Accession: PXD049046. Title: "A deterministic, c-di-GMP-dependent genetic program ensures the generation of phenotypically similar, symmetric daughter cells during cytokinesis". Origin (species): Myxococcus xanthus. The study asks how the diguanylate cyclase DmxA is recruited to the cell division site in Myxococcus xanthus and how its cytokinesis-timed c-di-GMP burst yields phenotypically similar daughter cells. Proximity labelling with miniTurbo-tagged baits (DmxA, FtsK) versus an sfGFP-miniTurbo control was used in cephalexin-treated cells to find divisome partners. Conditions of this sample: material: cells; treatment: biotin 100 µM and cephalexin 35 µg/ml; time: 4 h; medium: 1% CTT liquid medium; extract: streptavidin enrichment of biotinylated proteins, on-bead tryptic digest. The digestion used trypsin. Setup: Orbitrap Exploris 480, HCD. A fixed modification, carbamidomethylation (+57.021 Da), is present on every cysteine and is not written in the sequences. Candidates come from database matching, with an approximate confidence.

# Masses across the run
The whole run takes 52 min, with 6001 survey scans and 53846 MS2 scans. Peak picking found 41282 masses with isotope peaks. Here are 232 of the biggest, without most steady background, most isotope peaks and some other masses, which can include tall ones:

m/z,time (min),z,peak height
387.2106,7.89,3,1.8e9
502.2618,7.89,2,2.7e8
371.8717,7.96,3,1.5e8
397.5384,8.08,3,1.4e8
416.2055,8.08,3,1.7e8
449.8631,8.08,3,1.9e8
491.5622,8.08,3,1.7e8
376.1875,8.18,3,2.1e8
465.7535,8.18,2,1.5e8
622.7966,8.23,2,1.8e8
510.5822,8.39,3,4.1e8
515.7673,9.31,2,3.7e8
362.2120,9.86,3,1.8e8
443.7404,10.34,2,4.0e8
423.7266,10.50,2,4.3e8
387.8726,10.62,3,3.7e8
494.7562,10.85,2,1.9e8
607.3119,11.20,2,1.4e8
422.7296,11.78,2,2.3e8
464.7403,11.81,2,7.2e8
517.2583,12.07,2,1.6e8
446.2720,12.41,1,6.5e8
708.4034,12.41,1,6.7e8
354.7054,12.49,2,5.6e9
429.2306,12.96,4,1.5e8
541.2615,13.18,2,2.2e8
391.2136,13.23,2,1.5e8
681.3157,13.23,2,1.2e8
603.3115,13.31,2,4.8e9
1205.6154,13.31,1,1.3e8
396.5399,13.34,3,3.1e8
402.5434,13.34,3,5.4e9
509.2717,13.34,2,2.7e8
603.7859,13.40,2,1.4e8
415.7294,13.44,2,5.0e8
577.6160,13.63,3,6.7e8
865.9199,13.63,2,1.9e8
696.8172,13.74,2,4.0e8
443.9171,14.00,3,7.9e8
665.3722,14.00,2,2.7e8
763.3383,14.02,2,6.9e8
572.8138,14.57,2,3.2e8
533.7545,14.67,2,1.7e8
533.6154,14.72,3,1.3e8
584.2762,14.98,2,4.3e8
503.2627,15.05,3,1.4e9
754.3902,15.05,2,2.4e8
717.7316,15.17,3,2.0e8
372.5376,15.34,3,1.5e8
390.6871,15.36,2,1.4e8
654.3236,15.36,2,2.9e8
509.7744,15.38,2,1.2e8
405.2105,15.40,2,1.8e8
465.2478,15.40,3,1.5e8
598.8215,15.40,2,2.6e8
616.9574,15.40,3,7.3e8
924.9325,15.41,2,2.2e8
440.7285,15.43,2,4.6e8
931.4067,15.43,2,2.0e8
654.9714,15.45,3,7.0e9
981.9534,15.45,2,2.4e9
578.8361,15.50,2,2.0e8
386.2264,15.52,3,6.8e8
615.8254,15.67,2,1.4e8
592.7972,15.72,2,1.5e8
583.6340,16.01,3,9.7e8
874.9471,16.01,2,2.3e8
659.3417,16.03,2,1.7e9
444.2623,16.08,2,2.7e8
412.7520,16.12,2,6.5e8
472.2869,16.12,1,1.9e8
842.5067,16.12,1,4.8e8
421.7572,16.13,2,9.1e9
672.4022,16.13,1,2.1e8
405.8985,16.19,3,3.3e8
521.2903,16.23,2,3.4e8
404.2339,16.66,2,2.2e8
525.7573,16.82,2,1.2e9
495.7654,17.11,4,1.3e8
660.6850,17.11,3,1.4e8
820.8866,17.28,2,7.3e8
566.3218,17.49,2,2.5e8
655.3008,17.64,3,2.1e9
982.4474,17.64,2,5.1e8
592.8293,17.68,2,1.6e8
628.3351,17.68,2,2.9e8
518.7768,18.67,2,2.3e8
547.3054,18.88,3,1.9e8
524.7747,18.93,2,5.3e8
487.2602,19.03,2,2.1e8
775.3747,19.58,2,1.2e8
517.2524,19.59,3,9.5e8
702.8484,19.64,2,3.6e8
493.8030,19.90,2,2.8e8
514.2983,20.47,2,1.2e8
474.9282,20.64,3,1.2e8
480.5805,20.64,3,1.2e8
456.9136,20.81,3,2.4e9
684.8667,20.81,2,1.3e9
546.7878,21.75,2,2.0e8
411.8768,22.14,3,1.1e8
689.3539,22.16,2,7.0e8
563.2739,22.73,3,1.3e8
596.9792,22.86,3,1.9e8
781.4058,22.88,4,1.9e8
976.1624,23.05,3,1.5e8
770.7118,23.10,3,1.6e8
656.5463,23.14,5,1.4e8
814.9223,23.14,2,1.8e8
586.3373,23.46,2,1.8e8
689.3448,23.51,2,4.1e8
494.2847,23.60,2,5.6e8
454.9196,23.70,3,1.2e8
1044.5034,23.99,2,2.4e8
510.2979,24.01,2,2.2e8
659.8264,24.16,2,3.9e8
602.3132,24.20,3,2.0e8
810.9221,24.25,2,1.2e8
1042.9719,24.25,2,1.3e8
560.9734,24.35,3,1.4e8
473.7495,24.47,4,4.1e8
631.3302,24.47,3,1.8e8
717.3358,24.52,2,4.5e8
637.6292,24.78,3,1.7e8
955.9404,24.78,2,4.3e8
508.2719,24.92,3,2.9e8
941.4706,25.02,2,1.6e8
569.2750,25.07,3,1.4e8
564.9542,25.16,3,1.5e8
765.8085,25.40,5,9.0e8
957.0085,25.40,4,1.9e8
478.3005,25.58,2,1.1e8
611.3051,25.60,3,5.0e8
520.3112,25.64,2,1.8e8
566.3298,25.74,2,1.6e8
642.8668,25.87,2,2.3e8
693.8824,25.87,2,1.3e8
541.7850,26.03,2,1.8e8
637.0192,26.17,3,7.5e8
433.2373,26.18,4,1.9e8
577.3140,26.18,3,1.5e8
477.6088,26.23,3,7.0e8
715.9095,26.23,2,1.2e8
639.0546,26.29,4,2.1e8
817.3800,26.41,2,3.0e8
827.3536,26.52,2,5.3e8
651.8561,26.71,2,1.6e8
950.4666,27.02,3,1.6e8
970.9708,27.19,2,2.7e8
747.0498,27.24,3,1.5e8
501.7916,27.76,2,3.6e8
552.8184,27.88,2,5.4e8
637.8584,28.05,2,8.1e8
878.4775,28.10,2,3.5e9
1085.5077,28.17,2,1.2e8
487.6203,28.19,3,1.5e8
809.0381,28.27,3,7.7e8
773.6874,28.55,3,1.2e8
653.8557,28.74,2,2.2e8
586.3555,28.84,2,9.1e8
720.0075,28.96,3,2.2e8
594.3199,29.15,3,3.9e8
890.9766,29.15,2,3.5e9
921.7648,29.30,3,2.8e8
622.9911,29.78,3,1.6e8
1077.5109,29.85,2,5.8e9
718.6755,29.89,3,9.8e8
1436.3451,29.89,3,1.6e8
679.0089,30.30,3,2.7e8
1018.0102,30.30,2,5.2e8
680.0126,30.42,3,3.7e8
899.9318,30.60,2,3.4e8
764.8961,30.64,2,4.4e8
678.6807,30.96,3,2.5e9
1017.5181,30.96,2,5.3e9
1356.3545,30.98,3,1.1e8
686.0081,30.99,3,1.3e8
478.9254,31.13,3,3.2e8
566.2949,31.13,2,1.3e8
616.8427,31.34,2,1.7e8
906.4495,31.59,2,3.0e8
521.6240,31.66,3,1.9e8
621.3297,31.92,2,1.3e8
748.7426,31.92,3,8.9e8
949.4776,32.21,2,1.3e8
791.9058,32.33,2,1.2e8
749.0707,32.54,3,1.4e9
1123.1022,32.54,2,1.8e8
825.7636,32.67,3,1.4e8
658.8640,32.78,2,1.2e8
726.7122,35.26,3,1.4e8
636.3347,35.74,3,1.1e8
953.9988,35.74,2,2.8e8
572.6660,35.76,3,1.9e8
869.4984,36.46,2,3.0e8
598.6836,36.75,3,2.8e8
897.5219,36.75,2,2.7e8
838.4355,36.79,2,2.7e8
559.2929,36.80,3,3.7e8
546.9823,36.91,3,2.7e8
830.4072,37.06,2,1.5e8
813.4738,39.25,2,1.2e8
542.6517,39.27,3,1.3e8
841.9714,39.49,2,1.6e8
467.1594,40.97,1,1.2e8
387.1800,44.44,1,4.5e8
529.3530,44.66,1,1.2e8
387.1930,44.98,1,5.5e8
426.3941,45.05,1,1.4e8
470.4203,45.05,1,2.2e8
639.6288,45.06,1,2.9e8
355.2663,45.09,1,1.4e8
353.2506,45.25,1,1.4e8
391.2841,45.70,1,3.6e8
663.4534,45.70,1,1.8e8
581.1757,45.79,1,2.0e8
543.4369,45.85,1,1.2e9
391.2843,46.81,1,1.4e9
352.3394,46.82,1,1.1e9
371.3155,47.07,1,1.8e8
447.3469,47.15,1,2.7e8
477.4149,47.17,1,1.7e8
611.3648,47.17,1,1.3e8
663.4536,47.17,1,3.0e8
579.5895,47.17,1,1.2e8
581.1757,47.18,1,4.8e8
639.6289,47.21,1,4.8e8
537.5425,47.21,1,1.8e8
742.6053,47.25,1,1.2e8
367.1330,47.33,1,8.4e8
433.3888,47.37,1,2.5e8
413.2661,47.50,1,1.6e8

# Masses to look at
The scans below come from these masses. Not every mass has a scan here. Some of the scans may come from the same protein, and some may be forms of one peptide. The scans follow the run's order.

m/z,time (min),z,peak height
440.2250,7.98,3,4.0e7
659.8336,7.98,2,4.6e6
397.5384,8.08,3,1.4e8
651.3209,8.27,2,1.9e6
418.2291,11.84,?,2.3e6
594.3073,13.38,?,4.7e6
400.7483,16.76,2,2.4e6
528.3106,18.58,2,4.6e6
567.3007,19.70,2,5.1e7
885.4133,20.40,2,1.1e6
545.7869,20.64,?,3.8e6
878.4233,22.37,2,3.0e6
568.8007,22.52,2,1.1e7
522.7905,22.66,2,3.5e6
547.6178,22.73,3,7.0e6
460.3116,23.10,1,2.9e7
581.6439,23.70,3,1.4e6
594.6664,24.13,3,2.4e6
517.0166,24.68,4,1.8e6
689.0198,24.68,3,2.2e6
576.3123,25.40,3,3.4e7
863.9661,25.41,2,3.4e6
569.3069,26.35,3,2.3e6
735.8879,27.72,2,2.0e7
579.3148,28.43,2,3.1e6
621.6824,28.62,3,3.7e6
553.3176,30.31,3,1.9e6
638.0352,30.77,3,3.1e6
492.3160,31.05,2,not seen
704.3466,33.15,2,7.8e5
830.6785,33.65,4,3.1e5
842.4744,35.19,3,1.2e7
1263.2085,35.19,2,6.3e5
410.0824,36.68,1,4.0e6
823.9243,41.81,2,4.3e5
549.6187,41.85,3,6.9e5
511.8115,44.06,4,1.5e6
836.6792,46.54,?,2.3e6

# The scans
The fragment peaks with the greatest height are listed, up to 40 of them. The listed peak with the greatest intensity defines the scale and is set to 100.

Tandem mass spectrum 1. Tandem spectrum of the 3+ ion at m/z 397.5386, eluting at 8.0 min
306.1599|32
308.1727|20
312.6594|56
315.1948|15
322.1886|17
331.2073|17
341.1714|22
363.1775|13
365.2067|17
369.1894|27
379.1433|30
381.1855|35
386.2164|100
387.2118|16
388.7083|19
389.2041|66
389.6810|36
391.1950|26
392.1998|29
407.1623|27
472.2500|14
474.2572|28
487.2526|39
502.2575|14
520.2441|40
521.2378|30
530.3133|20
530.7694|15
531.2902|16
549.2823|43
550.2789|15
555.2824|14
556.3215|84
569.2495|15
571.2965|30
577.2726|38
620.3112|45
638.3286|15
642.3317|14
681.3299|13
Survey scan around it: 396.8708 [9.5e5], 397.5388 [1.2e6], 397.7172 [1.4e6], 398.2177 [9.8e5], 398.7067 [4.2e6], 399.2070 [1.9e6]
Labelled peaks: 386.2164 [y3], 571.2965 [y5], 642.3317 [y6], 381.1855 [b4], 549.2823 [b6], 620.3112 [b7], 369.1894 [y3-17], 363.1775 [b4-18]
Ranked matches: {"AHTAPAAGQPNR": 0.65}
Protein: Uncharacterized protein (MXAN_4293, Q1D4F5), if the peptide is right

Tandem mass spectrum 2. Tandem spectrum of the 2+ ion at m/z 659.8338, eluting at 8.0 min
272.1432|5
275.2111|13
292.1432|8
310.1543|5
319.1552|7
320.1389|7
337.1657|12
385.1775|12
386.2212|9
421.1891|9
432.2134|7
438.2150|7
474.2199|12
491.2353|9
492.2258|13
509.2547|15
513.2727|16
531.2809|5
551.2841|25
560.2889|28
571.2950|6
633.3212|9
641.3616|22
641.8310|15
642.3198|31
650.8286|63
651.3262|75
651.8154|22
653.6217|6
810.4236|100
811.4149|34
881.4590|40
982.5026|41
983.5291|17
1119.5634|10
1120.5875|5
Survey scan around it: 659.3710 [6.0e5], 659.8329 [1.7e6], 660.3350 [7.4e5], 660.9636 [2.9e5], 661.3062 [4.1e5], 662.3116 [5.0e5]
Labelled peaks: 386.2212 [y3], 571.2950 [y5], 642.3198 [y6], 810.4236 [y8], 881.4590 [y9], 982.5026 [y10], 1119.5634 [y11], 560.2889 [y11^2], 337.1657 [b3], 438.2150 [b4], 509.2547 [b5], 551.2841 [y11-18^2], 319.1552 [b3-18], 320.1389 [b3-17], 421.1891 [b4-17], 491.2353 [b5-18], 492.2258 [b5-17], 650.8286 [parent-18^2], 651.3262 [parent-17^2], 292.1432 [AHT-18 internal], 310.1543 [AHT internal]
Ranked matches: {"QAHTAPAAGQPNR": 0.99}
Protein: Uncharacterized protein (MXAN_4293, Q1D4F5)

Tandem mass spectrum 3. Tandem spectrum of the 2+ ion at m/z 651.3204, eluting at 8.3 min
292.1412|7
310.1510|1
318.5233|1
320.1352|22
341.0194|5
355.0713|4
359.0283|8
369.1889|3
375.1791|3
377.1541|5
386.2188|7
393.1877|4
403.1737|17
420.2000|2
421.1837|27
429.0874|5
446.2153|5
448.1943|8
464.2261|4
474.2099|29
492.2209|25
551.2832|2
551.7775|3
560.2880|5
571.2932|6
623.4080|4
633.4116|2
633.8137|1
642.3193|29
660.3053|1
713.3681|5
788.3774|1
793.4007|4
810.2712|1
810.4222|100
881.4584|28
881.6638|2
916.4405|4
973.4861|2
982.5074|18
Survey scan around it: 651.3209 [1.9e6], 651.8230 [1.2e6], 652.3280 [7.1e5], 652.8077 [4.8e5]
Compared with scan 2, this peptide measures about 17.03 Da lighter. Shared peaks include scan 2's y3, y5, y8, y9, y10 and y11^2. Moved by the same mass: scan 2's b3 to 320.1352, b4 to 421.1837, b5 to 492.2209.
Labelled peaks: 386.2188 [y3], 571.2932 [y5], 713.3681 [y7], 810.4222 [y8], 881.4584 [y9], 982.5074 [y10], 560.2880 [y11^2], 320.1352 [b3], 421.1837 [b4], 492.2209 [b5], 660.3053 [b7], 788.3774 [b9], 916.4405 [b10], 369.1889 [y3-17], 793.4007 [y8-17], 551.2832 [y11-18^2], 551.7775 [y11-17^2], 403.1737 [b4-18], 474.2099 [b5-18], 292.1412 [a3], 393.1877 [a4], 464.2261 [a5], 310.1510 [AHT internal]
Ranked matches: {"[Gln->pyro-Glu]-QAHTAPAAGQPNR": 0.99}
Protein: Uncharacterized protein (MXAN_4293, Q1D4F5)

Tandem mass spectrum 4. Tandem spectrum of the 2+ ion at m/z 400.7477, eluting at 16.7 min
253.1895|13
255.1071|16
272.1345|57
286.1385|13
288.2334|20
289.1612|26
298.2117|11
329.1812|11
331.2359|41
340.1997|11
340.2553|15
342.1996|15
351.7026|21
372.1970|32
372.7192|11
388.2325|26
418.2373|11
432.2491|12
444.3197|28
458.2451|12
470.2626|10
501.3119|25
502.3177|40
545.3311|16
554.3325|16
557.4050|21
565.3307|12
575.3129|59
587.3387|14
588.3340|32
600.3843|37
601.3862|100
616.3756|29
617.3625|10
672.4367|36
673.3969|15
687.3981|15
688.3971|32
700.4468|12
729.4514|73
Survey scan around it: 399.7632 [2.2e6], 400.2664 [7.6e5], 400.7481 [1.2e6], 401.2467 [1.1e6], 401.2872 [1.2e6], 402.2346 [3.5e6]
Labelled peaks: 331.2359 [y3], 444.3197 [y4], 557.4050 [y5], 672.4367 [y6], 729.4514 [y7], 470.2626 [b5], 286.1385 [GDL internal]
Ranked matches: {"AGDLILAK": 0.99}
Protein: Uncharacterized protein (MXAN_4293, Q1D4F5)
Probable second peptide in the scan: VVVLVGGR, charge 2, m/z 399.76; its peaks: 289.1612 [y3], 298.2117 [b3], 388.2325 [y4], 600.3843 [y6]

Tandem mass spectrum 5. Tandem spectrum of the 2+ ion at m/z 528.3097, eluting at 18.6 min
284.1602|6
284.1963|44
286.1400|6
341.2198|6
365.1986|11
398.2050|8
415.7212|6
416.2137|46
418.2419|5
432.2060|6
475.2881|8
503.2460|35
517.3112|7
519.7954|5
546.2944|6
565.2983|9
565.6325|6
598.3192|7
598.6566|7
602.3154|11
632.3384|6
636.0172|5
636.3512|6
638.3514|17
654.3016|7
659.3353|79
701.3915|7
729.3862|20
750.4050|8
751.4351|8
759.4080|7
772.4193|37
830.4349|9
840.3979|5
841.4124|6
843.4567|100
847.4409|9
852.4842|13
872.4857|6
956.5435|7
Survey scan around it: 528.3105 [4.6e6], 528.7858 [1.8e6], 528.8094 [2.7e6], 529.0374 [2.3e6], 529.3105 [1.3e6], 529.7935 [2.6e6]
Labelled peaks: 416.2137 [y4], 503.2460 [y5], 602.3154 [y6], 659.3353 [y7], 772.4193 [y8], 843.4567 [y9], 956.5435 [y10], 284.1963 [b3], 852.4842 [b9], 398.2050 [y4-18], 519.7954 [parent-17^2], 284.1602 [VSP internal], 341.2198 [ALGV internal]
Ranked matches: {"VIALGVSPDGK": 0.99}
Protein: Phosphoglucosamine mutase (glmM, Q1D498)

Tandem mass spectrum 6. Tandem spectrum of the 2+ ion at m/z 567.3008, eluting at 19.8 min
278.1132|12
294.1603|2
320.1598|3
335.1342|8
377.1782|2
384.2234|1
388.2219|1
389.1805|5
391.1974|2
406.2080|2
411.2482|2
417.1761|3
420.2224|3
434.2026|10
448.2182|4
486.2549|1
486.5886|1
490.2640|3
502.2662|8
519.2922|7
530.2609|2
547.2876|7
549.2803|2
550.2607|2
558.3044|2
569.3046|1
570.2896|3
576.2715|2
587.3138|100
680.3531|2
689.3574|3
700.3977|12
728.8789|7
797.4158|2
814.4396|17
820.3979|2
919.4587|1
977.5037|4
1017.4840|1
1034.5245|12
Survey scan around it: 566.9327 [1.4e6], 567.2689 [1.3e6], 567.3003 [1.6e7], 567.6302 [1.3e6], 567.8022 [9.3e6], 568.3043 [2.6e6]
Labelled peaks: 377.1782 [y3], 490.2640 [y4], 587.3138 [y5], 294.1603 [y5^2], 700.3977 [y6], 814.4396 [y7], 977.5037 [y8], 1034.5245 [y9], 320.1598 [b3], 434.2026 [b4], 547.2876 [b5], 569.3046 [y5-18], 570.2896 [y5-17], 797.4158 [y7-17], 417.1761 [b4-17], 530.2609 [b5-17], 406.2080 [a4], 519.2922 [a5], 278.1132 [YN internal], 335.1342 [GYN internal], 391.1974 [YNI internal], 448.2182 [GYNI internal]
Ranked matches: {"VGYNIPLSDR": 0.99}
Protein: Uncharacterized protein (BHS09_37100, A0AAE6G759)

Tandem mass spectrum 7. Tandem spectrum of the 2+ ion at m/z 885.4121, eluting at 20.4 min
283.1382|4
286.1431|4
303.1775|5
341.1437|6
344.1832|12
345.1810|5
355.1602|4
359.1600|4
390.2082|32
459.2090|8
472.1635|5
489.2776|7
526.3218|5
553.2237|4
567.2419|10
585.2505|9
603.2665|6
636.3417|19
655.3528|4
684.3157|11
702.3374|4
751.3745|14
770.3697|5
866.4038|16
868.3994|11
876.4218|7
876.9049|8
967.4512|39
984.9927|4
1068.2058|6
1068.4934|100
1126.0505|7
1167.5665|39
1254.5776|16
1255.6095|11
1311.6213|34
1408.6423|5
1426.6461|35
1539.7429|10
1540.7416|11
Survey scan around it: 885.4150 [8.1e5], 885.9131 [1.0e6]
Labelled peaks: 303.1775 [y2], 390.2082 [y3], 489.2776 [y4], 636.3417 [y5], 751.3745 [y6], 866.4038 [y7], 967.4512 [y8], 1068.4934 [y9], 1167.5665 [y10], 1311.6213 [y12], 1426.6461 [y13], 1539.7429 [y14], 770.3697 [y14^2], 344.1832 [b3], 459.2090 [b4], 603.2665 [b6], 702.3374 [b7], 1408.6423 [y13-18], 585.2505 [b6-18], 684.3157 [b7-18], 876.4218 [parent-18^2], 876.9049 [parent-17^2], 1540.7416 [y14 isotope]
Ranked matches: {"TELDGSVTTDDFVSQR": 0.99}
Protein: WD domain G-beta repeat protein (MXAN_1658, Q1DBR3)

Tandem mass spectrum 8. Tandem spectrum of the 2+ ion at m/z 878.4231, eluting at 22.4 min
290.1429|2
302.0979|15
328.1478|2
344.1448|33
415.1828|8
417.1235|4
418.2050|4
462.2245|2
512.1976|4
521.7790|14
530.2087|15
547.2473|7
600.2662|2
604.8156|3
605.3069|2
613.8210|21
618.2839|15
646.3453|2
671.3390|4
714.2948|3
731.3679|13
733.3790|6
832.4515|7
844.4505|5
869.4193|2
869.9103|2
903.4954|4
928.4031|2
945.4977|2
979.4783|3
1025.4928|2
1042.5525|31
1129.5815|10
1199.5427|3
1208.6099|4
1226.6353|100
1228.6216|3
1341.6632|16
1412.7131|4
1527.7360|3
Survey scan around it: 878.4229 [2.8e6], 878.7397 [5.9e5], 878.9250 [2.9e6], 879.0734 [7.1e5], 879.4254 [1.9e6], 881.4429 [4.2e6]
Labelled peaks: 290.1429 [y2], 418.2050 [y3], 547.2473 [y4], 618.2839 [y5], 731.3679 [y6], 844.4505 [y7], 945.4977 [y8], 1042.5525 [y9], 521.7790 [y9^2], 1129.5815 [y10], 1226.6353 [y11], 613.8210 [y11^2], 1341.6632 [y12], 671.3390 [y12^2], 1412.7131 [y13], 1527.7360 [y14], 344.1448 [b3], 415.1828 [b4], 530.2087 [b5], 714.2948 [b7], 600.2662 [y5-18], 604.8156 [y11-18^2], 605.3069 [y11-17^2], 512.1976 [b5-18], 869.4193 [parent-18^2], 869.9103 [parent-17^2], 302.0979 [DAD internal]
Ranked matches: {"DLDADPSPTLLAEQDR": 0.99}
Protein: WD domain G-beta repeat protein (MXAN_1658, Q1DBR3)

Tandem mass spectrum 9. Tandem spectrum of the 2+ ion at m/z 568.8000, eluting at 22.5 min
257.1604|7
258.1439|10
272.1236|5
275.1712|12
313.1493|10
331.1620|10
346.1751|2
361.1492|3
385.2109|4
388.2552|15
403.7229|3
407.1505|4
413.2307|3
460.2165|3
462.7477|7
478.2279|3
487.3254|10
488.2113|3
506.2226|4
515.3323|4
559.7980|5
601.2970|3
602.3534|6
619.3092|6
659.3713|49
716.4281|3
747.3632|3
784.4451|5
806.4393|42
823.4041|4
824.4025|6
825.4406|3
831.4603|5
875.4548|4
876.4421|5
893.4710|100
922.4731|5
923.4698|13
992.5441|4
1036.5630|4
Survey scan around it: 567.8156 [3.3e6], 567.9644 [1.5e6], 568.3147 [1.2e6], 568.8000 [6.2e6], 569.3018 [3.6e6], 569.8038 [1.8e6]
Labelled peaks: 275.1712 [y2], 388.2552 [y3], 487.3254 [y4], 602.3534 [y5], 659.3713 [y6], 806.4393 [y7], 403.7229 [y7^2], 893.4710 [y8], 992.5441 [y9], 331.1620 [b4], 478.2279 [b5], 257.1604 [y2-18], 258.1439 [y2-17], 875.4548 [y8-18], 876.4421 [y8-17], 313.1493 [b4-18], 460.2165 [b5-18], 559.7980 [parent-18^2], 272.1236 [GDV internal], 385.2109 [GDVL internal]
Ranked matches: {"SGVSFGDVLQK": 0.65, "SGVSFGDVIQK": 0.35}
Protein: Uncharacterized protein (MXAN_4293, Q1D4F5)

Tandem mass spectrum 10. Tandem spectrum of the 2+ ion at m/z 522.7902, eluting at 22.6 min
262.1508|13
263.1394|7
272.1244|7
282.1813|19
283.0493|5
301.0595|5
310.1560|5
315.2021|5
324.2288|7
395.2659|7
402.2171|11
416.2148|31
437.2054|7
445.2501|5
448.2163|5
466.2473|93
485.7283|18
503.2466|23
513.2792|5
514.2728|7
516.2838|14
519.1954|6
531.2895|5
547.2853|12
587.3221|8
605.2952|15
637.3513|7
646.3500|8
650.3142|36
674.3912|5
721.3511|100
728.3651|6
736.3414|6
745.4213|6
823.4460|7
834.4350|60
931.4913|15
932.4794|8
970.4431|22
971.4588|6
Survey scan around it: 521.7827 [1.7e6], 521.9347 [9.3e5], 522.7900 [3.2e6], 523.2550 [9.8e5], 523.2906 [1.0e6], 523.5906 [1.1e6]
Labelled peaks: 416.2148 [y4], 503.2466 [y5], 650.3142 [y6], 721.3511 [y7], 834.4350 [y8], 931.4913 [y9], 466.2473 [y9^2], 324.2288 [b3], 395.2659 [b4], 514.2728 [parent-17^2], 282.1813 [PIA internal], 516.2838 [PIAFS internal]
Ranked matches: {"LPIAFSPDGK": 0.99}
Protein: WD domain G-beta repeat protein (MXAN_1658, Q1DBR3)

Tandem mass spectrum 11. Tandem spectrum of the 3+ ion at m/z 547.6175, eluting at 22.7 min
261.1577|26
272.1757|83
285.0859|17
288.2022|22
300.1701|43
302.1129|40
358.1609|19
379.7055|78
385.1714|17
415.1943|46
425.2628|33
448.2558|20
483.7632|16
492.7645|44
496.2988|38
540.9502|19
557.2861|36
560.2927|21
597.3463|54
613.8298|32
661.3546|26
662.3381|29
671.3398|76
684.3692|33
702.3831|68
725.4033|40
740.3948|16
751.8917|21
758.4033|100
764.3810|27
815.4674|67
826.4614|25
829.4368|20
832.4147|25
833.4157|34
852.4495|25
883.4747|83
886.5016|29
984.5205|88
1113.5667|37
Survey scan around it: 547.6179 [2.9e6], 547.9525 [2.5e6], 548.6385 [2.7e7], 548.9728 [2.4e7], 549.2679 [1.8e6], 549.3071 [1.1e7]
Labelled peaks: 288.2022 [y2], 425.2628 [y3], 496.2988 [y4], 597.3463 [y5], 725.4033 [y6], 826.4614 [y7], 883.4747 [y8], 984.5205 [y9], 492.7645 [y9^2], 1113.5667 [y10], 557.2861 [y10^2], 613.8298 [y11^2], 671.3398 [y12^2], 764.3810 [y13^2], 300.1701 [b2], 415.1943 [b3], 483.7632 [y9-18^2], 662.3381 [y12-18^2], 272.1757 [a2], 302.1129 [WD internal], 358.1609 [DLE internal]
Ranked matches: {"IWDLETGTQTAHIR": 0.99}
Protein: WD domain G-beta repeat protein (MXAN_1658, Q1DBR3)

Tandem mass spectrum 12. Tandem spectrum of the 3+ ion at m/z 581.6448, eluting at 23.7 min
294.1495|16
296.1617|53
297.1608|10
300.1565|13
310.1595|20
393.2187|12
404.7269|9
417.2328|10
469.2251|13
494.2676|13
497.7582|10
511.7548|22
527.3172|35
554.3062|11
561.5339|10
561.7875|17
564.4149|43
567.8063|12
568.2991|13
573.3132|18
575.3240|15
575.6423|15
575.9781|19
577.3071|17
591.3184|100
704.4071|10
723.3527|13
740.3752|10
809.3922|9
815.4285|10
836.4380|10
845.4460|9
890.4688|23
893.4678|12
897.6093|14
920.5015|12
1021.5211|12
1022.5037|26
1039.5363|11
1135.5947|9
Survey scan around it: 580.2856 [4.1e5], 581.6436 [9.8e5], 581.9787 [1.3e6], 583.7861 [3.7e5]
Labelled peaks: 294.1495 [y2], 393.2187 [y3], 494.2676 [y4], 591.3184 [y5], 296.1617 [y5^2], 704.4071 [y6], 417.2328 [y7^2], 890.4688 [y8], 740.3752 [b4], 1039.5363 [b7], 527.3172 [y5-64], 573.3132 [y5-18], 815.4285 [y7-18], 297.1608 [b3-18^2], 723.3527 [b4-17], 836.4380 [b5-17], 893.4678 [b6-17], 1021.5211 [b7-18], 1022.5037 [b7-17], 511.7548 [b7-17^2], 1135.5947 [b8-17], 567.8063 [b8-18^2], 568.2991 [b8-17^2], 575.6423 [parent-18^3], 575.9781 [parent-17^3], 300.1565 [ELG internal]
Ranked matches: {"QK[Biotin]KELGELPTVM[Oxidation]K": 0.45, "QKK[Biotin]ELGELPTVM[Oxidation]K": 0.45}
Protein: Phosphoglucosamine mutase (glmM, Q1D498)

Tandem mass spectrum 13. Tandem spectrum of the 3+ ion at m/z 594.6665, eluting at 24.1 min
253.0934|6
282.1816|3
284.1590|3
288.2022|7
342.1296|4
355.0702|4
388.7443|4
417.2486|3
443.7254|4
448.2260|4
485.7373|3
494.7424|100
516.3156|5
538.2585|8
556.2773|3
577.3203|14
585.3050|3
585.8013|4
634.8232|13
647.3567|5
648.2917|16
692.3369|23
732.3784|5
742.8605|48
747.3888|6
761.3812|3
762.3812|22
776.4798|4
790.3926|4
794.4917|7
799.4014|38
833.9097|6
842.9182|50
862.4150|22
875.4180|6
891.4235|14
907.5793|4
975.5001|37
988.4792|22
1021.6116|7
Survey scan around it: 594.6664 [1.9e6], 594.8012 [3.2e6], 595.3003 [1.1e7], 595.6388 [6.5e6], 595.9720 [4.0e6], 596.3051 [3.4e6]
Labelled peaks: 648.2917 [y6], 761.3812 [y7], 875.4180 [y8], 794.4917 [b7], 907.5793 [b8], 1021.6116 [b9], 776.4798 [b7-18], 388.7443 [b7-18^2]
Ranked matches: {"LVRPNLTINIAESDAR": 0.90}
Protein: Phosphodiesterase (BHS09_23460, A0AAE6G2H3)

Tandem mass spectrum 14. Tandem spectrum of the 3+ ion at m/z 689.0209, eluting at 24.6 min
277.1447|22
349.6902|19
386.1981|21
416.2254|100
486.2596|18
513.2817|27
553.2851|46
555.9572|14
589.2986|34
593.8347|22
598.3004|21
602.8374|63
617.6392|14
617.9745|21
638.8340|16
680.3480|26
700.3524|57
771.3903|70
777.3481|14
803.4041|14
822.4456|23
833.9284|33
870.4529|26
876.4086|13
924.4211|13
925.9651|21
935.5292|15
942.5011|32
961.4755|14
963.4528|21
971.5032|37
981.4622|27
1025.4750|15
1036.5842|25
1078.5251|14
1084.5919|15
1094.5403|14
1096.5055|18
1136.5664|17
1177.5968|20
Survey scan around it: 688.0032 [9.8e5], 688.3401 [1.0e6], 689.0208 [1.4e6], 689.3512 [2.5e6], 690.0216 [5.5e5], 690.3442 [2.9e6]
Labelled peaks: 416.2254 [y4], 553.2851 [y5], 277.1447 [y5^2], 700.3524 [y6], 771.3903 [y7], 386.1981 [y7^2], 870.4529 [y8], 971.5032 [y9], 486.2596 [y9^2], 1084.5919 [y10], 925.9651 [y17^2], 617.6392 [y17^3], 981.4622 [b9], 1094.5403 [b10], 598.3004 [b11^2], 777.3481 [b7-18], 963.4528 [b9-18], 1177.5968 [b11-18], 589.2986 [b11-18^2], 638.8340 [b12-18^2], 617.9745 [y17^3 isotope]
Ranked matches: {"TLEGHEQSVLTVAFHPSGR": 0.90}
Protein: WD domain G-beta repeat protein (MXAN_1658, Q1DBR3)

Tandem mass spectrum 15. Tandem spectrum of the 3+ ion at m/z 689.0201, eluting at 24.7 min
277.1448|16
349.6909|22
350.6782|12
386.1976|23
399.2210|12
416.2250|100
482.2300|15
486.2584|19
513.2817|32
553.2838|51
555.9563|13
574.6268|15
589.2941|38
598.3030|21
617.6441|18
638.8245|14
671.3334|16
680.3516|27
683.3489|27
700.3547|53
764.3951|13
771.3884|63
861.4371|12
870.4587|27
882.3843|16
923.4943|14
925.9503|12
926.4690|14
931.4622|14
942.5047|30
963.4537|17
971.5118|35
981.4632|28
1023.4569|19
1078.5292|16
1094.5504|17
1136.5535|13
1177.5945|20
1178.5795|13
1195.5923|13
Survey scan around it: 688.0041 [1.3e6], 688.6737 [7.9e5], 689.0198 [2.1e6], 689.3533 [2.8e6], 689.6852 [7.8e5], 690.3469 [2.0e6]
Same precursor as scan 14 and at about the same time. Shared peaks include scan 14's y6, y7, y7^2, y8, y9, y9^2, y17^2 and y17^3.
Labelled peaks: 416.2250 [y4], 553.2838 [y5], 277.1448 [y5^2], 700.3547 [y6], 350.6782 [y6^2], 771.3884 [y7], 386.1976 [y7^2], 870.4587 [y8], 971.5118 [y9], 486.2584 [y9^2], 764.3951 [y14^2], 861.4371 [y16^2], 574.6268 [y16^3], 925.9503 [y17^2], 617.6441 [y17^3], 882.3843 [b8], 981.4632 [b9], 1094.5504 [b10], 1195.5923 [b11], 598.3030 [b11^2], 683.3489 [b13^2], 963.4537 [b9-18], 482.2300 [b9-18^2], 1177.5945 [b11-18], 1178.5795 [b11-17], 589.2941 [b11-18^2], 638.8245 [b12-18^2]
Ranked matches: {"TLEGHEQSVLTVAFHPSGR": 0.99}
Protein: WD domain G-beta repeat protein (MXAN_1658, Q1DBR3)

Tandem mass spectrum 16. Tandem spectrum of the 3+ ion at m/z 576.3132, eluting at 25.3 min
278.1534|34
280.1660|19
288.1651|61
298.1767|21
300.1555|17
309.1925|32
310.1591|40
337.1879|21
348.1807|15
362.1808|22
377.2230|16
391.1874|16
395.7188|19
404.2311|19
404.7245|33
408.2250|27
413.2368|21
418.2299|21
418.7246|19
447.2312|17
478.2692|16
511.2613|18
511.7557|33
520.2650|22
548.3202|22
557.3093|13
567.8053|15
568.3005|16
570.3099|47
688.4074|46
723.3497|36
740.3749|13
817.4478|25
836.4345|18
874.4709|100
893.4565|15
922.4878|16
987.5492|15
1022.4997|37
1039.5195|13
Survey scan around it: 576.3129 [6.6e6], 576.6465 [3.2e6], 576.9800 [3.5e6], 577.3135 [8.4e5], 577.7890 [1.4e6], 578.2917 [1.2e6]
Labelled peaks: 278.1534 [y2], 377.2230 [y3], 478.2692 [y4], 288.1651 [y5^2], 688.4074 [y6], 817.4478 [y7], 874.4709 [y8], 987.5492 [y9], 740.3749 [b4], 1039.5195 [b7], 520.2650 [b7^2], 557.3093 [y5-18], 723.3497 [b4-17], 362.1808 [b4-17^2], 836.4345 [b5-17], 418.2299 [b5-18^2], 418.7246 [b5-17^2], 893.4565 [b6-17], 447.2312 [b6-17^2], 1022.4997 [b7-17], 511.2613 [b7-18^2], 511.7557 [b7-17^2], 567.8053 [b8-18^2], 570.3099 [parent-18^3], 280.1660 [PTV-18 internal], 298.1767 [PTV internal], 300.1555 [ELG internal], 413.2368 [LGEL internal]
Ranked matches: {"QK[Biotin]KELGELPTVMK": 0.50, "QKK[Biotin]ELGELPTVMK": 0.40}
Protein: Phosphoglucosamine mutase (glmM, Q1D498)

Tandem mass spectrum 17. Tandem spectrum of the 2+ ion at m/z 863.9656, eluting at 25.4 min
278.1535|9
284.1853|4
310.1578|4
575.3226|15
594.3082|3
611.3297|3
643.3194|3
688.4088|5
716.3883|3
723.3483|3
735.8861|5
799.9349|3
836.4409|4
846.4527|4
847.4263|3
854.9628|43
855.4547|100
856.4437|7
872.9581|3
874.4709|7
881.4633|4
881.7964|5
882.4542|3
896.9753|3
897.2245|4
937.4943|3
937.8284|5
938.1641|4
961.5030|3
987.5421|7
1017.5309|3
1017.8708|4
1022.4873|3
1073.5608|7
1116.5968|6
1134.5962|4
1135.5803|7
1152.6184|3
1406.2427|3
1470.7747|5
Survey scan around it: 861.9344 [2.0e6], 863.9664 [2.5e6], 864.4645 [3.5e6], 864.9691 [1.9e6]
Labelled peaks: 278.1535 [y2], 575.3226 [y5], 688.4088 [y6], 874.4709 [y8], 987.5421 [y9], 1116.5968 [y10], 1470.7747 [y11], 735.8861 [y11^2], 799.9349 [y12^2], 611.3297 [b3], 1152.6184 [b8], 594.3082 [b3-17], 723.3483 [b4-17], 836.4409 [b5-17], 1022.4873 [b7-17], 1134.5962 [b8-18], 1135.5803 [b8-17], 716.3883 [b11-18^2], 854.9628 [parent-18^2], 855.4547 [parent-17^2]
Ranked matches: {"QKK[Biotin]ELGELPTVMK": 0.90}
Protein: Phosphoglucosamine mutase (glmM, Q1D498)

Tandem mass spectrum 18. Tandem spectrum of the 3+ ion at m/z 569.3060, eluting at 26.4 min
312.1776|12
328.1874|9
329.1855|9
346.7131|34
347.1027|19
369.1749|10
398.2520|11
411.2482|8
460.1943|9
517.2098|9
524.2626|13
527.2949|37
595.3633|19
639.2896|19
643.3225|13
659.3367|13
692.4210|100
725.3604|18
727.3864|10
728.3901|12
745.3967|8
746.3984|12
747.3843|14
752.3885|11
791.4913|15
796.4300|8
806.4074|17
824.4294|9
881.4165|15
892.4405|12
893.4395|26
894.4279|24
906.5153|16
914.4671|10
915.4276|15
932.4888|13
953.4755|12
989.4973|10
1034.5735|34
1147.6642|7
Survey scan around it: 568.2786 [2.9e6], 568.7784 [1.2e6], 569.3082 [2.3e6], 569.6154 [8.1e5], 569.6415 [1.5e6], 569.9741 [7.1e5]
Labelled peaks: 312.1776 [y2], 411.2482 [y3], 595.3633 [y5], 692.4210 [y6], 346.7131 [y6^2], 791.4913 [y7], 906.5153 [y8], 1034.5735 [y10], 1147.6642 [y11], 747.3843 [y14^2], 328.1874 [b3], 915.4276 [b9], 347.1027 [DAC internal]
Ranked matches: {"LVDACLGADVPALVHR": 0.99}
Protein: Uncharacterized protein (BHS09_33315, A0AAE6G6E7)

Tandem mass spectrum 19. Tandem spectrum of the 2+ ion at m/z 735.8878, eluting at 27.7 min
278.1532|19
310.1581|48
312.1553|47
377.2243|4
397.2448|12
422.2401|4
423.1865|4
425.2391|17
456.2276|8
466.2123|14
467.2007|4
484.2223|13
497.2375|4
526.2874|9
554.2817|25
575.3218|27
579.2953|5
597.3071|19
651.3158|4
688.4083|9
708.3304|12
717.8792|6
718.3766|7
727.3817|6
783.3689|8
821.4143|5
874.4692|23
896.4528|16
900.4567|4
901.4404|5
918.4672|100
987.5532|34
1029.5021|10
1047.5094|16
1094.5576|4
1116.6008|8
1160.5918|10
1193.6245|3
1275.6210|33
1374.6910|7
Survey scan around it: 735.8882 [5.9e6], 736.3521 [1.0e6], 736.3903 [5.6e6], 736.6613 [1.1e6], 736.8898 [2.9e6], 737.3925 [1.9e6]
Relative to scan 17, this peptide measures about 256.16 Da lighter. The peaks in common include that scan's y2, y5, y6, y8, y9 and y10. Moved by the same mass: that scan's b8 to 896.4528 (b6 here).
Labelled peaks: 278.1532 [y2], 377.2243 [y3], 575.3218 [y5], 688.4083 [y6], 874.4692 [y8], 987.5532 [y9], 1116.6008 [y10], 484.2223 [b2], 597.3071 [b3], 783.3689 [b5], 896.4528 [b6], 1094.5576 [b8], 1193.6245 [b9], 466.2123 [b2-18], 467.2007 [b2-17], 579.2953 [b3-18], 456.2276 [a2], 727.3817 [parent-17^2]
Ranked matches: {"K[Biotin]ELGELPTVMK": 0.90}
Protein: Phosphoglucosamine mutase (glmM, Q1D498)

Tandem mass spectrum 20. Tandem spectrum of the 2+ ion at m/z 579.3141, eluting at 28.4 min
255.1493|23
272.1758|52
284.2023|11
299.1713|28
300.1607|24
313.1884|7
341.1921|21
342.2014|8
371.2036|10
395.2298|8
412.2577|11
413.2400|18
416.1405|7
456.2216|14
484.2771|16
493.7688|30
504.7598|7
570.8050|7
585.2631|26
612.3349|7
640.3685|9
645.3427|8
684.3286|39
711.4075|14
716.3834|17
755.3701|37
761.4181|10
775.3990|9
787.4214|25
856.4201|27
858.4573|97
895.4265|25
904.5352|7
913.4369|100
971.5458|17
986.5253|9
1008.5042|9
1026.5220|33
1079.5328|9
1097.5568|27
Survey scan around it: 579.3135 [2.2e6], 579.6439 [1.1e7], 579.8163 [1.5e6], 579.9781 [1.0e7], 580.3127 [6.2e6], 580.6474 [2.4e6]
Labelled peaks: 645.3427 [y5], 716.3834 [y6], 787.4214 [y7], 858.4573 [y8], 971.5458 [y9], 371.2036 [b3], 272.1758 [a2], 570.8050 [parent-17^2]
Ranked matches: {"WLAAANLGWR": 0.99}
Protein: WD domain G-beta repeat protein (MXAN_1658, Q1DBR3)
Probable second peptide in the scan: VQALVEALGTAVEDGHK, charge 3, m/z 579.64; its peaks: 299.1713 [b3], 341.1921 [y3], 412.2577 [b4], 456.2216 [y4], 585.2631 [y5], 640.3685 [b6], 684.3286 [y6], 711.4075 [b7], 755.3701 [y7], 856.4201 [y8], 913.4369 [y9], 1026.5220 [y10], 1097.5568 [y11]

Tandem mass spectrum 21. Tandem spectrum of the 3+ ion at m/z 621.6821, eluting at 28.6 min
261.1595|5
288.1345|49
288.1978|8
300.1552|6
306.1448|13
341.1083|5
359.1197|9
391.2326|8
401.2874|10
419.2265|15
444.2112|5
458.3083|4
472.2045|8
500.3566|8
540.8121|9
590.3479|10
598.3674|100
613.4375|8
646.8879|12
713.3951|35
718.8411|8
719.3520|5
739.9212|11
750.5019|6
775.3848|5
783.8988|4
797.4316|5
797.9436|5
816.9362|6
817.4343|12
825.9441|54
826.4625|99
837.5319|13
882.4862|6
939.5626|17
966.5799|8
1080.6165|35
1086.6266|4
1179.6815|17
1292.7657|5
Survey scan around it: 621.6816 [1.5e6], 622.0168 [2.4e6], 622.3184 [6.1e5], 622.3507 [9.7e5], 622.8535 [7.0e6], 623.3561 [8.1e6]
Labelled peaks: 401.2874 [y3], 500.3566 [y4], 613.4375 [y5], 750.5019 [y6], 837.5319 [y7], 966.5799 [y8], 1080.6165 [y9], 540.8121 [y9^2], 1179.6815 [y10], 590.3479 [y10^2], 1292.7657 [y11], 646.8879 [y11^2], 739.9212 [y13^2], 797.4316 [y14^2], 825.9441 [y15^2], 882.4862 [y16^2], 816.9362 [y15-18^2], 817.4343 [y15-17^2], 300.1552 [GEL internal], 359.1197 [GDGE internal]
Ranked matches: {"VIGDGELVNESHLVILR": 0.99}
Protein: Phosphodiesterase (BHS09_23460, A0AAE6G2H3)

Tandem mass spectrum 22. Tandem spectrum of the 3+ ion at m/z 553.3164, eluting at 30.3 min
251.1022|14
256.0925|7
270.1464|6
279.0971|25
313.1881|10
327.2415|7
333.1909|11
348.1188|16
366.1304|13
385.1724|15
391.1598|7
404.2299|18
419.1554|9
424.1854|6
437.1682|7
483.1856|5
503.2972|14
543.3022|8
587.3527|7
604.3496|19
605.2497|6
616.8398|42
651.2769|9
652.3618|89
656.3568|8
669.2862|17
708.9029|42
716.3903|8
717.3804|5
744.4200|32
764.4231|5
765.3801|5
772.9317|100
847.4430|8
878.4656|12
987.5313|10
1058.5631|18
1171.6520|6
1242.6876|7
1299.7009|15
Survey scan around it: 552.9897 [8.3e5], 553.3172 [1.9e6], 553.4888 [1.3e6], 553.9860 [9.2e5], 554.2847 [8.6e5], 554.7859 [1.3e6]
Labelled peaks: 587.3527 [y5], 716.3903 [y6], 543.3022 [y9^2], 616.8398 [y10^2], 652.3618 [y11^2], 708.9029 [y12^2], 744.4200 [y13^2], 772.9317 [y14^2], 764.4231 [y14-17^2], 313.1881 [GALA internal]
Ranked matches: {"LGALAFNRVELLDAR": 0.99}
Protein: WD domain G-beta repeat protein (MXAN_1658, Q1DBR3)

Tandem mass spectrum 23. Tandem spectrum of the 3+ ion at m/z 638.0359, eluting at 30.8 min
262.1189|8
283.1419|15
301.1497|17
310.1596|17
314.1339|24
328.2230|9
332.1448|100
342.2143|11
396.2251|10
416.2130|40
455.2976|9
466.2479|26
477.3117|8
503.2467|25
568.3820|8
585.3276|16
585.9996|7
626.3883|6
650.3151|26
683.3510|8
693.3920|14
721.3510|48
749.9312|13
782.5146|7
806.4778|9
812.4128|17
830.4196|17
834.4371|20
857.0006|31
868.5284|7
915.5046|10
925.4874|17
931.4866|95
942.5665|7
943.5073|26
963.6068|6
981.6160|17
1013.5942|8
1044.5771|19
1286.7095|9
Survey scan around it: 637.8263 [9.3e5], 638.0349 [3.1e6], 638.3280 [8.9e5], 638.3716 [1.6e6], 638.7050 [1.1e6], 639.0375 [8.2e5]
Compared with scan 10, the neutral mass is about 867.52 Da heavier. Shared peaks include scan 10's y4, y5, y6, y7, y8, y9 and y9^2.
Labelled peaks: 416.2130 [y4], 503.2467 [y5], 650.3151 [y6], 721.3510 [y7], 834.4371 [y8], 931.4866 [y9], 466.2479 [y9^2], 1044.5771 [y10], 1286.7095 [y12], 693.3920 [y13^2], 749.9312 [y14^2], 806.4778 [y15^2], 857.0006 [y16^2], 301.1497 [b3], 626.3883 [b6], 868.5284 [b8], 981.6160 [b9], 283.1419 [b3-18], 396.2251 [b4-18], 963.6068 [b9-18], 328.2230 [TLL internal], 342.2143 [VNK internal], 455.2976 [LVNK internal]
Ranked matches: {"AQTLLVNKLPIAFSPDGK": 0.99}
Protein: WD domain G-beta repeat protein (MXAN_1658, Q1DBR3)

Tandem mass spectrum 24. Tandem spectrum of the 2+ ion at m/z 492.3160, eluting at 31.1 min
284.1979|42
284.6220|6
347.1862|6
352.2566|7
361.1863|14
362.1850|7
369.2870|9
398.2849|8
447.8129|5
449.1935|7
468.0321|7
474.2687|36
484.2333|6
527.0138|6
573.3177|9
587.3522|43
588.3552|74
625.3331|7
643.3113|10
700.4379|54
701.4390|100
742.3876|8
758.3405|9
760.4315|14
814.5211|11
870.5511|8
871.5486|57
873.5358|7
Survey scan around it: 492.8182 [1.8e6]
Labelled peaks: 361.1863 [y3], 474.2687 [y4], 587.3522 [y5], 700.4379 [y6], 870.5511 [y8], 284.1979 [b3]
Ranked matches: {"LGILLLDAR": 0.99}
Protein: WD domain G-beta repeat protein (MXAN_1658, Q1DBR3)

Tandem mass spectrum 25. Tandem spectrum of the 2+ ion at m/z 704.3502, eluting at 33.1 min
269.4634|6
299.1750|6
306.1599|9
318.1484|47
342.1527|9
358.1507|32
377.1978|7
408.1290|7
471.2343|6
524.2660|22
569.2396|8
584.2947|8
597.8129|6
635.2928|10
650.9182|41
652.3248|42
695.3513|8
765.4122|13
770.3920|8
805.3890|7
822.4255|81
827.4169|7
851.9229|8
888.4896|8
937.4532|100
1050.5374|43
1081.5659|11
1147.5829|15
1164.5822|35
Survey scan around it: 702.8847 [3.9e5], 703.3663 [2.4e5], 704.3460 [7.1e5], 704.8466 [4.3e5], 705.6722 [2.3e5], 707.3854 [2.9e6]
Labelled peaks: 306.1599 [y2], 377.1978 [y3], 524.2660 [y4], 652.3248 [y5], 765.4122 [y6], 822.4255 [y7], 937.4532 [y8], 1050.5374 [y9], 1164.5822 [y10], 358.1507 [b3], 471.2343 [b4], 635.2928 [y5-17], 569.2396 [b5-17]
Ranked matches: {"GWNLDGIQFAMR": 0.90}
Protein: DUF4177 domain-containing protein (HNV28_29860, A0A7Y4IPN9)

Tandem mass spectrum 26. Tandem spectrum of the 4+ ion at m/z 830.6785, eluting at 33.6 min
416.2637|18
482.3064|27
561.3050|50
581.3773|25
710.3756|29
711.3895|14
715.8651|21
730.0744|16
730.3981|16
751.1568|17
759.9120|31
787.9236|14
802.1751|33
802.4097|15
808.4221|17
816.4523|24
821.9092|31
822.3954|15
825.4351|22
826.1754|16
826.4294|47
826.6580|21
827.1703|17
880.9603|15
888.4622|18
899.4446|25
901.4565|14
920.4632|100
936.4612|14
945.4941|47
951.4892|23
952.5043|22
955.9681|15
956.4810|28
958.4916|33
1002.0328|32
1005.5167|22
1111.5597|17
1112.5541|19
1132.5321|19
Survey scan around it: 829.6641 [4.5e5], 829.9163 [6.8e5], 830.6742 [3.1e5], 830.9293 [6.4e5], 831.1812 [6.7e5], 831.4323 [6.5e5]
Labelled peaks: 710.3756 [y14^2], 759.9120 [y15^2], 816.4523 [y16^2], 880.9603 [y17^2], 945.4941 [y18^2], 1002.0328 [y19^2], 730.0744 [y21^3], 920.4632 [y26^3], 561.3050 [b5], 1132.5321 [b10], 715.8651 [b13^2], 901.4565 [b16^2], 826.1754 [parent-18^4], 826.4294 [parent-17^4]
Ranked matches: {"DGFKLPDETEGKIEELVSSGSIDSIRPTATK": 0.90}
Protein: Phosphoglucosamine mutase (glmM, Q1D498)

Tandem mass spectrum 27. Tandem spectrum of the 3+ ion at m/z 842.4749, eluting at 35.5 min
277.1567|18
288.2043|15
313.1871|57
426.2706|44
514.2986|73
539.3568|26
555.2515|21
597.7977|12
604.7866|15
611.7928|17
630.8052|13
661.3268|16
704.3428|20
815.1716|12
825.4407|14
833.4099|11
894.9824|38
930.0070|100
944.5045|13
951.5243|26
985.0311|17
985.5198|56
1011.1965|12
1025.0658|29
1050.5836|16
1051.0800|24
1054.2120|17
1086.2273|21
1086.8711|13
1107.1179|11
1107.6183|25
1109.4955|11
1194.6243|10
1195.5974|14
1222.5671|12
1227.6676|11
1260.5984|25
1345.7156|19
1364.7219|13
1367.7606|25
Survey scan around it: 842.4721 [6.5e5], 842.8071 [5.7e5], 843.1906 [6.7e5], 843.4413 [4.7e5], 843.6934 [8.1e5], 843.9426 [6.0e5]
Labelled peaks: 288.2043 [y2], 514.2986 [y4], 1227.6676 [y11], 1364.7219 [y12], 930.0070 [y17^2], 1050.5836 [y19^2], 1107.1179 [y20^2], 313.1871 [b3], 426.2706 [b4], 539.3568 [b5], 985.0311 [y18-18^2], 985.5198 [y18-17^2], 1051.0800 [y19^2 isotope], 1107.6183 [y20^2 isotope]
Ranked matches: {"ALQLLQPLGQVHTVDVLADPEIR": 0.90}
Protein: Glutaredoxin (grxD, A0A4Y6C9C3)

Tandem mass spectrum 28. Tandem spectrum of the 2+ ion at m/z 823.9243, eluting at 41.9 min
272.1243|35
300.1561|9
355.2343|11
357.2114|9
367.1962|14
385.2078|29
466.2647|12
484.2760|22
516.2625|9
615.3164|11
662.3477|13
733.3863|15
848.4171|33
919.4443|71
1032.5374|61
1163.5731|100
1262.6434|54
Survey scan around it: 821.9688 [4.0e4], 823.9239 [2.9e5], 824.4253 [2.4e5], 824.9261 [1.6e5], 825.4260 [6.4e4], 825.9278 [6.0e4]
Labelled peaks: 662.3477 [y6], 733.3863 [y7], 848.4171 [y8], 919.4443 [y9], 1032.5374 [y10], 1163.5731 [y11], 1262.6434 [y12], 272.1243 [b3], 385.2078 [b4], 484.2760 [b5], 615.3164 [b6], 367.1962 [b4-18], 466.2647 [b5-18], 357.2114 [a4], 300.1561 [IAD internal], 355.2343 [AALV internal]
Ranked matches: {"EAALVMIADAVEASTR": 0.99}
Protein: Phosphodiesterase (BHS09_23460, A0AAE6G2H3)

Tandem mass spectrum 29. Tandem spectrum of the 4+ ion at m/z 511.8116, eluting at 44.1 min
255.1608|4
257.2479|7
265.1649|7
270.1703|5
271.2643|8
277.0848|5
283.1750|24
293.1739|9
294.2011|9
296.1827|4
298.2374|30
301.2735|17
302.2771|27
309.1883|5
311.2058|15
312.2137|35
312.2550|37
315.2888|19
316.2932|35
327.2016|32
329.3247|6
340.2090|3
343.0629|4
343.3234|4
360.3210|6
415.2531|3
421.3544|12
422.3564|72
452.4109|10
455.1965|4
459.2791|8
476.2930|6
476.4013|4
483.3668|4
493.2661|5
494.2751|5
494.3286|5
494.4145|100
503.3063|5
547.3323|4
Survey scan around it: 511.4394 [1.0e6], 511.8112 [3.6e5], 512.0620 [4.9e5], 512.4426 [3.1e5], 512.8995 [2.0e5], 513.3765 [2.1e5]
Labelled peaks: -
Ranked matches: unknown

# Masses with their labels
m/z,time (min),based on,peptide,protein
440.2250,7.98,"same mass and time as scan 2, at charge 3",QAHTAPAAGQPNR,Uncharacterized protein (Q1D4F5)
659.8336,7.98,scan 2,QAHTAPAAGQPNR,Uncharacterized protein (Q1D4F5)
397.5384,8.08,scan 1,AHTAPAAGQPNR (uncertain),"Uncharacterized protein (Q1D4F5), if the peptide is right"
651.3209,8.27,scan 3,[Gln->pyro-Glu]-QAHTAPAAGQPNR,Uncharacterized protein (Q1D4F5)
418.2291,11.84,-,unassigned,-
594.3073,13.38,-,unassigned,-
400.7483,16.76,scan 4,AGDLILAK,Uncharacterized protein (Q1D4F5)
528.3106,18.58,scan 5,VIALGVSPDGK,glmM
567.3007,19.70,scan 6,VGYNIPLSDR,Uncharacterized protein (A0AAE6G759)
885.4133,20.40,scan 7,TELDGSVTTDDFVSQR,WD domain G-beta repeat protein (Q1DBR3)
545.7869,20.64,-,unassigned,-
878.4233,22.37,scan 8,DLDADPSPTLLAEQDR,WD domain G-beta repeat protein (Q1DBR3)
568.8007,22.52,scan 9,SGVSFGDVLQK (I or L uncertain),Uncharacterized protein (Q1D4F5)
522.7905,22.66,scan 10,LPIAFSPDGK,WD domain G-beta repeat protein (Q1DBR3)
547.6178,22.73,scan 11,IWDLETGTQTAHIR,WD domain G-beta repeat protein (Q1DBR3)
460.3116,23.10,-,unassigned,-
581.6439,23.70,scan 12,QK[Biotin]KELGELPTVM[Oxidation]K (site uncertain),glmM
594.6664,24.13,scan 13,LVRPNLTINIAESDAR,Phosphodiesterase (A0AAE6G2H3)
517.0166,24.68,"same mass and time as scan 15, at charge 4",TLEGHEQSVLTVAFHPSGR,WD domain G-beta repeat protein (Q1DBR3)
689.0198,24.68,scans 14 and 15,TLEGHEQSVLTVAFHPSGR,WD domain G-beta repeat protein (Q1DBR3)
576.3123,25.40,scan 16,QK[Biotin]KELGELPTVMK (site uncertain),glmM
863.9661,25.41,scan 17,QKK[Biotin]ELGELPTVMK,glmM
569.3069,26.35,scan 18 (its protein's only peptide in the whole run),LVDACLGADVPALVHR,Uncharacterized protein (A0AAE6G6E7) (rests on one peptide)
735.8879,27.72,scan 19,K[Biotin]ELGELPTVMK,glmM
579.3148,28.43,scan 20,WLAAANLGWR,WD domain G-beta repeat protein (Q1DBR3)
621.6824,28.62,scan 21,VIGDGELVNESHLVILR,Phosphodiesterase (A0AAE6G2H3)
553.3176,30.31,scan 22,LGALAFNRVELLDAR,WD domain G-beta repeat protein (Q1DBR3)
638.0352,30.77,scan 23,AQTLLVNKLPIAFSPDGK,WD domain G-beta repeat protein (Q1DBR3)
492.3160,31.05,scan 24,LGILLLDAR,WD domain G-beta repeat protein (Q1DBR3)
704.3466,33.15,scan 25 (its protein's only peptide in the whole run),GWNLDGIQFAMR,DUF4177 domain-containing protein (A0A7Y4IPN9) (rests on one peptide)
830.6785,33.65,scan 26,DGFKLPDETEGKIEELVSSGSIDSIRPTATK,glmM
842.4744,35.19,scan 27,ALQLLQPLGQVHTVDVLADPEIR,grxD
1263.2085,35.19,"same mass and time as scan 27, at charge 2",ALQLLQPLGQVHTVDVLADPEIR,grxD
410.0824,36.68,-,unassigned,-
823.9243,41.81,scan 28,EAALVMIADAVEASTR,Phosphodiesterase (A0AAE6G2H3)
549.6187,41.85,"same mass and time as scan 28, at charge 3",EAALVMIADAVEASTR,Phosphodiesterase (A0AAE6G2H3)
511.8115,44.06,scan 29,unassigned,-
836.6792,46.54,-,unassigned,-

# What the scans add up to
- Scans 2, 3, 4 and 9: 3 peptides of Uncharacterized protein (MXAN_4293, Q1D4F5). These scans cover residues 77-108 of its 157 residues. Scan 1 may belong here too.
- Scans 5, 12, 16, 17, 19 and 26: 4 peptides of Phosphoglucosamine mutase (glmM, Q1D498). These scans cover residues 124-154, 211-221 and 391-403 of its 458 residues.
- Scans 7, 8, 10, 11, 14, 15, 20, 22, 23 and 24: 9 peptides of WD domain G-beta repeat protein (MXAN_1658, Q1DBR3). These scans cover residues 220-229, 243-261, 274-287, 343-357, 398-413, 481-489, 508-525 and 713-728 of its 786 residues.
- Scans 13, 21 and 28: 3 peptides of Phosphodiesterase (BHS09_23460, A0AAE6G2H3). These scans cover residues 304-319, 340-356 and 729-744 of its 837 residues.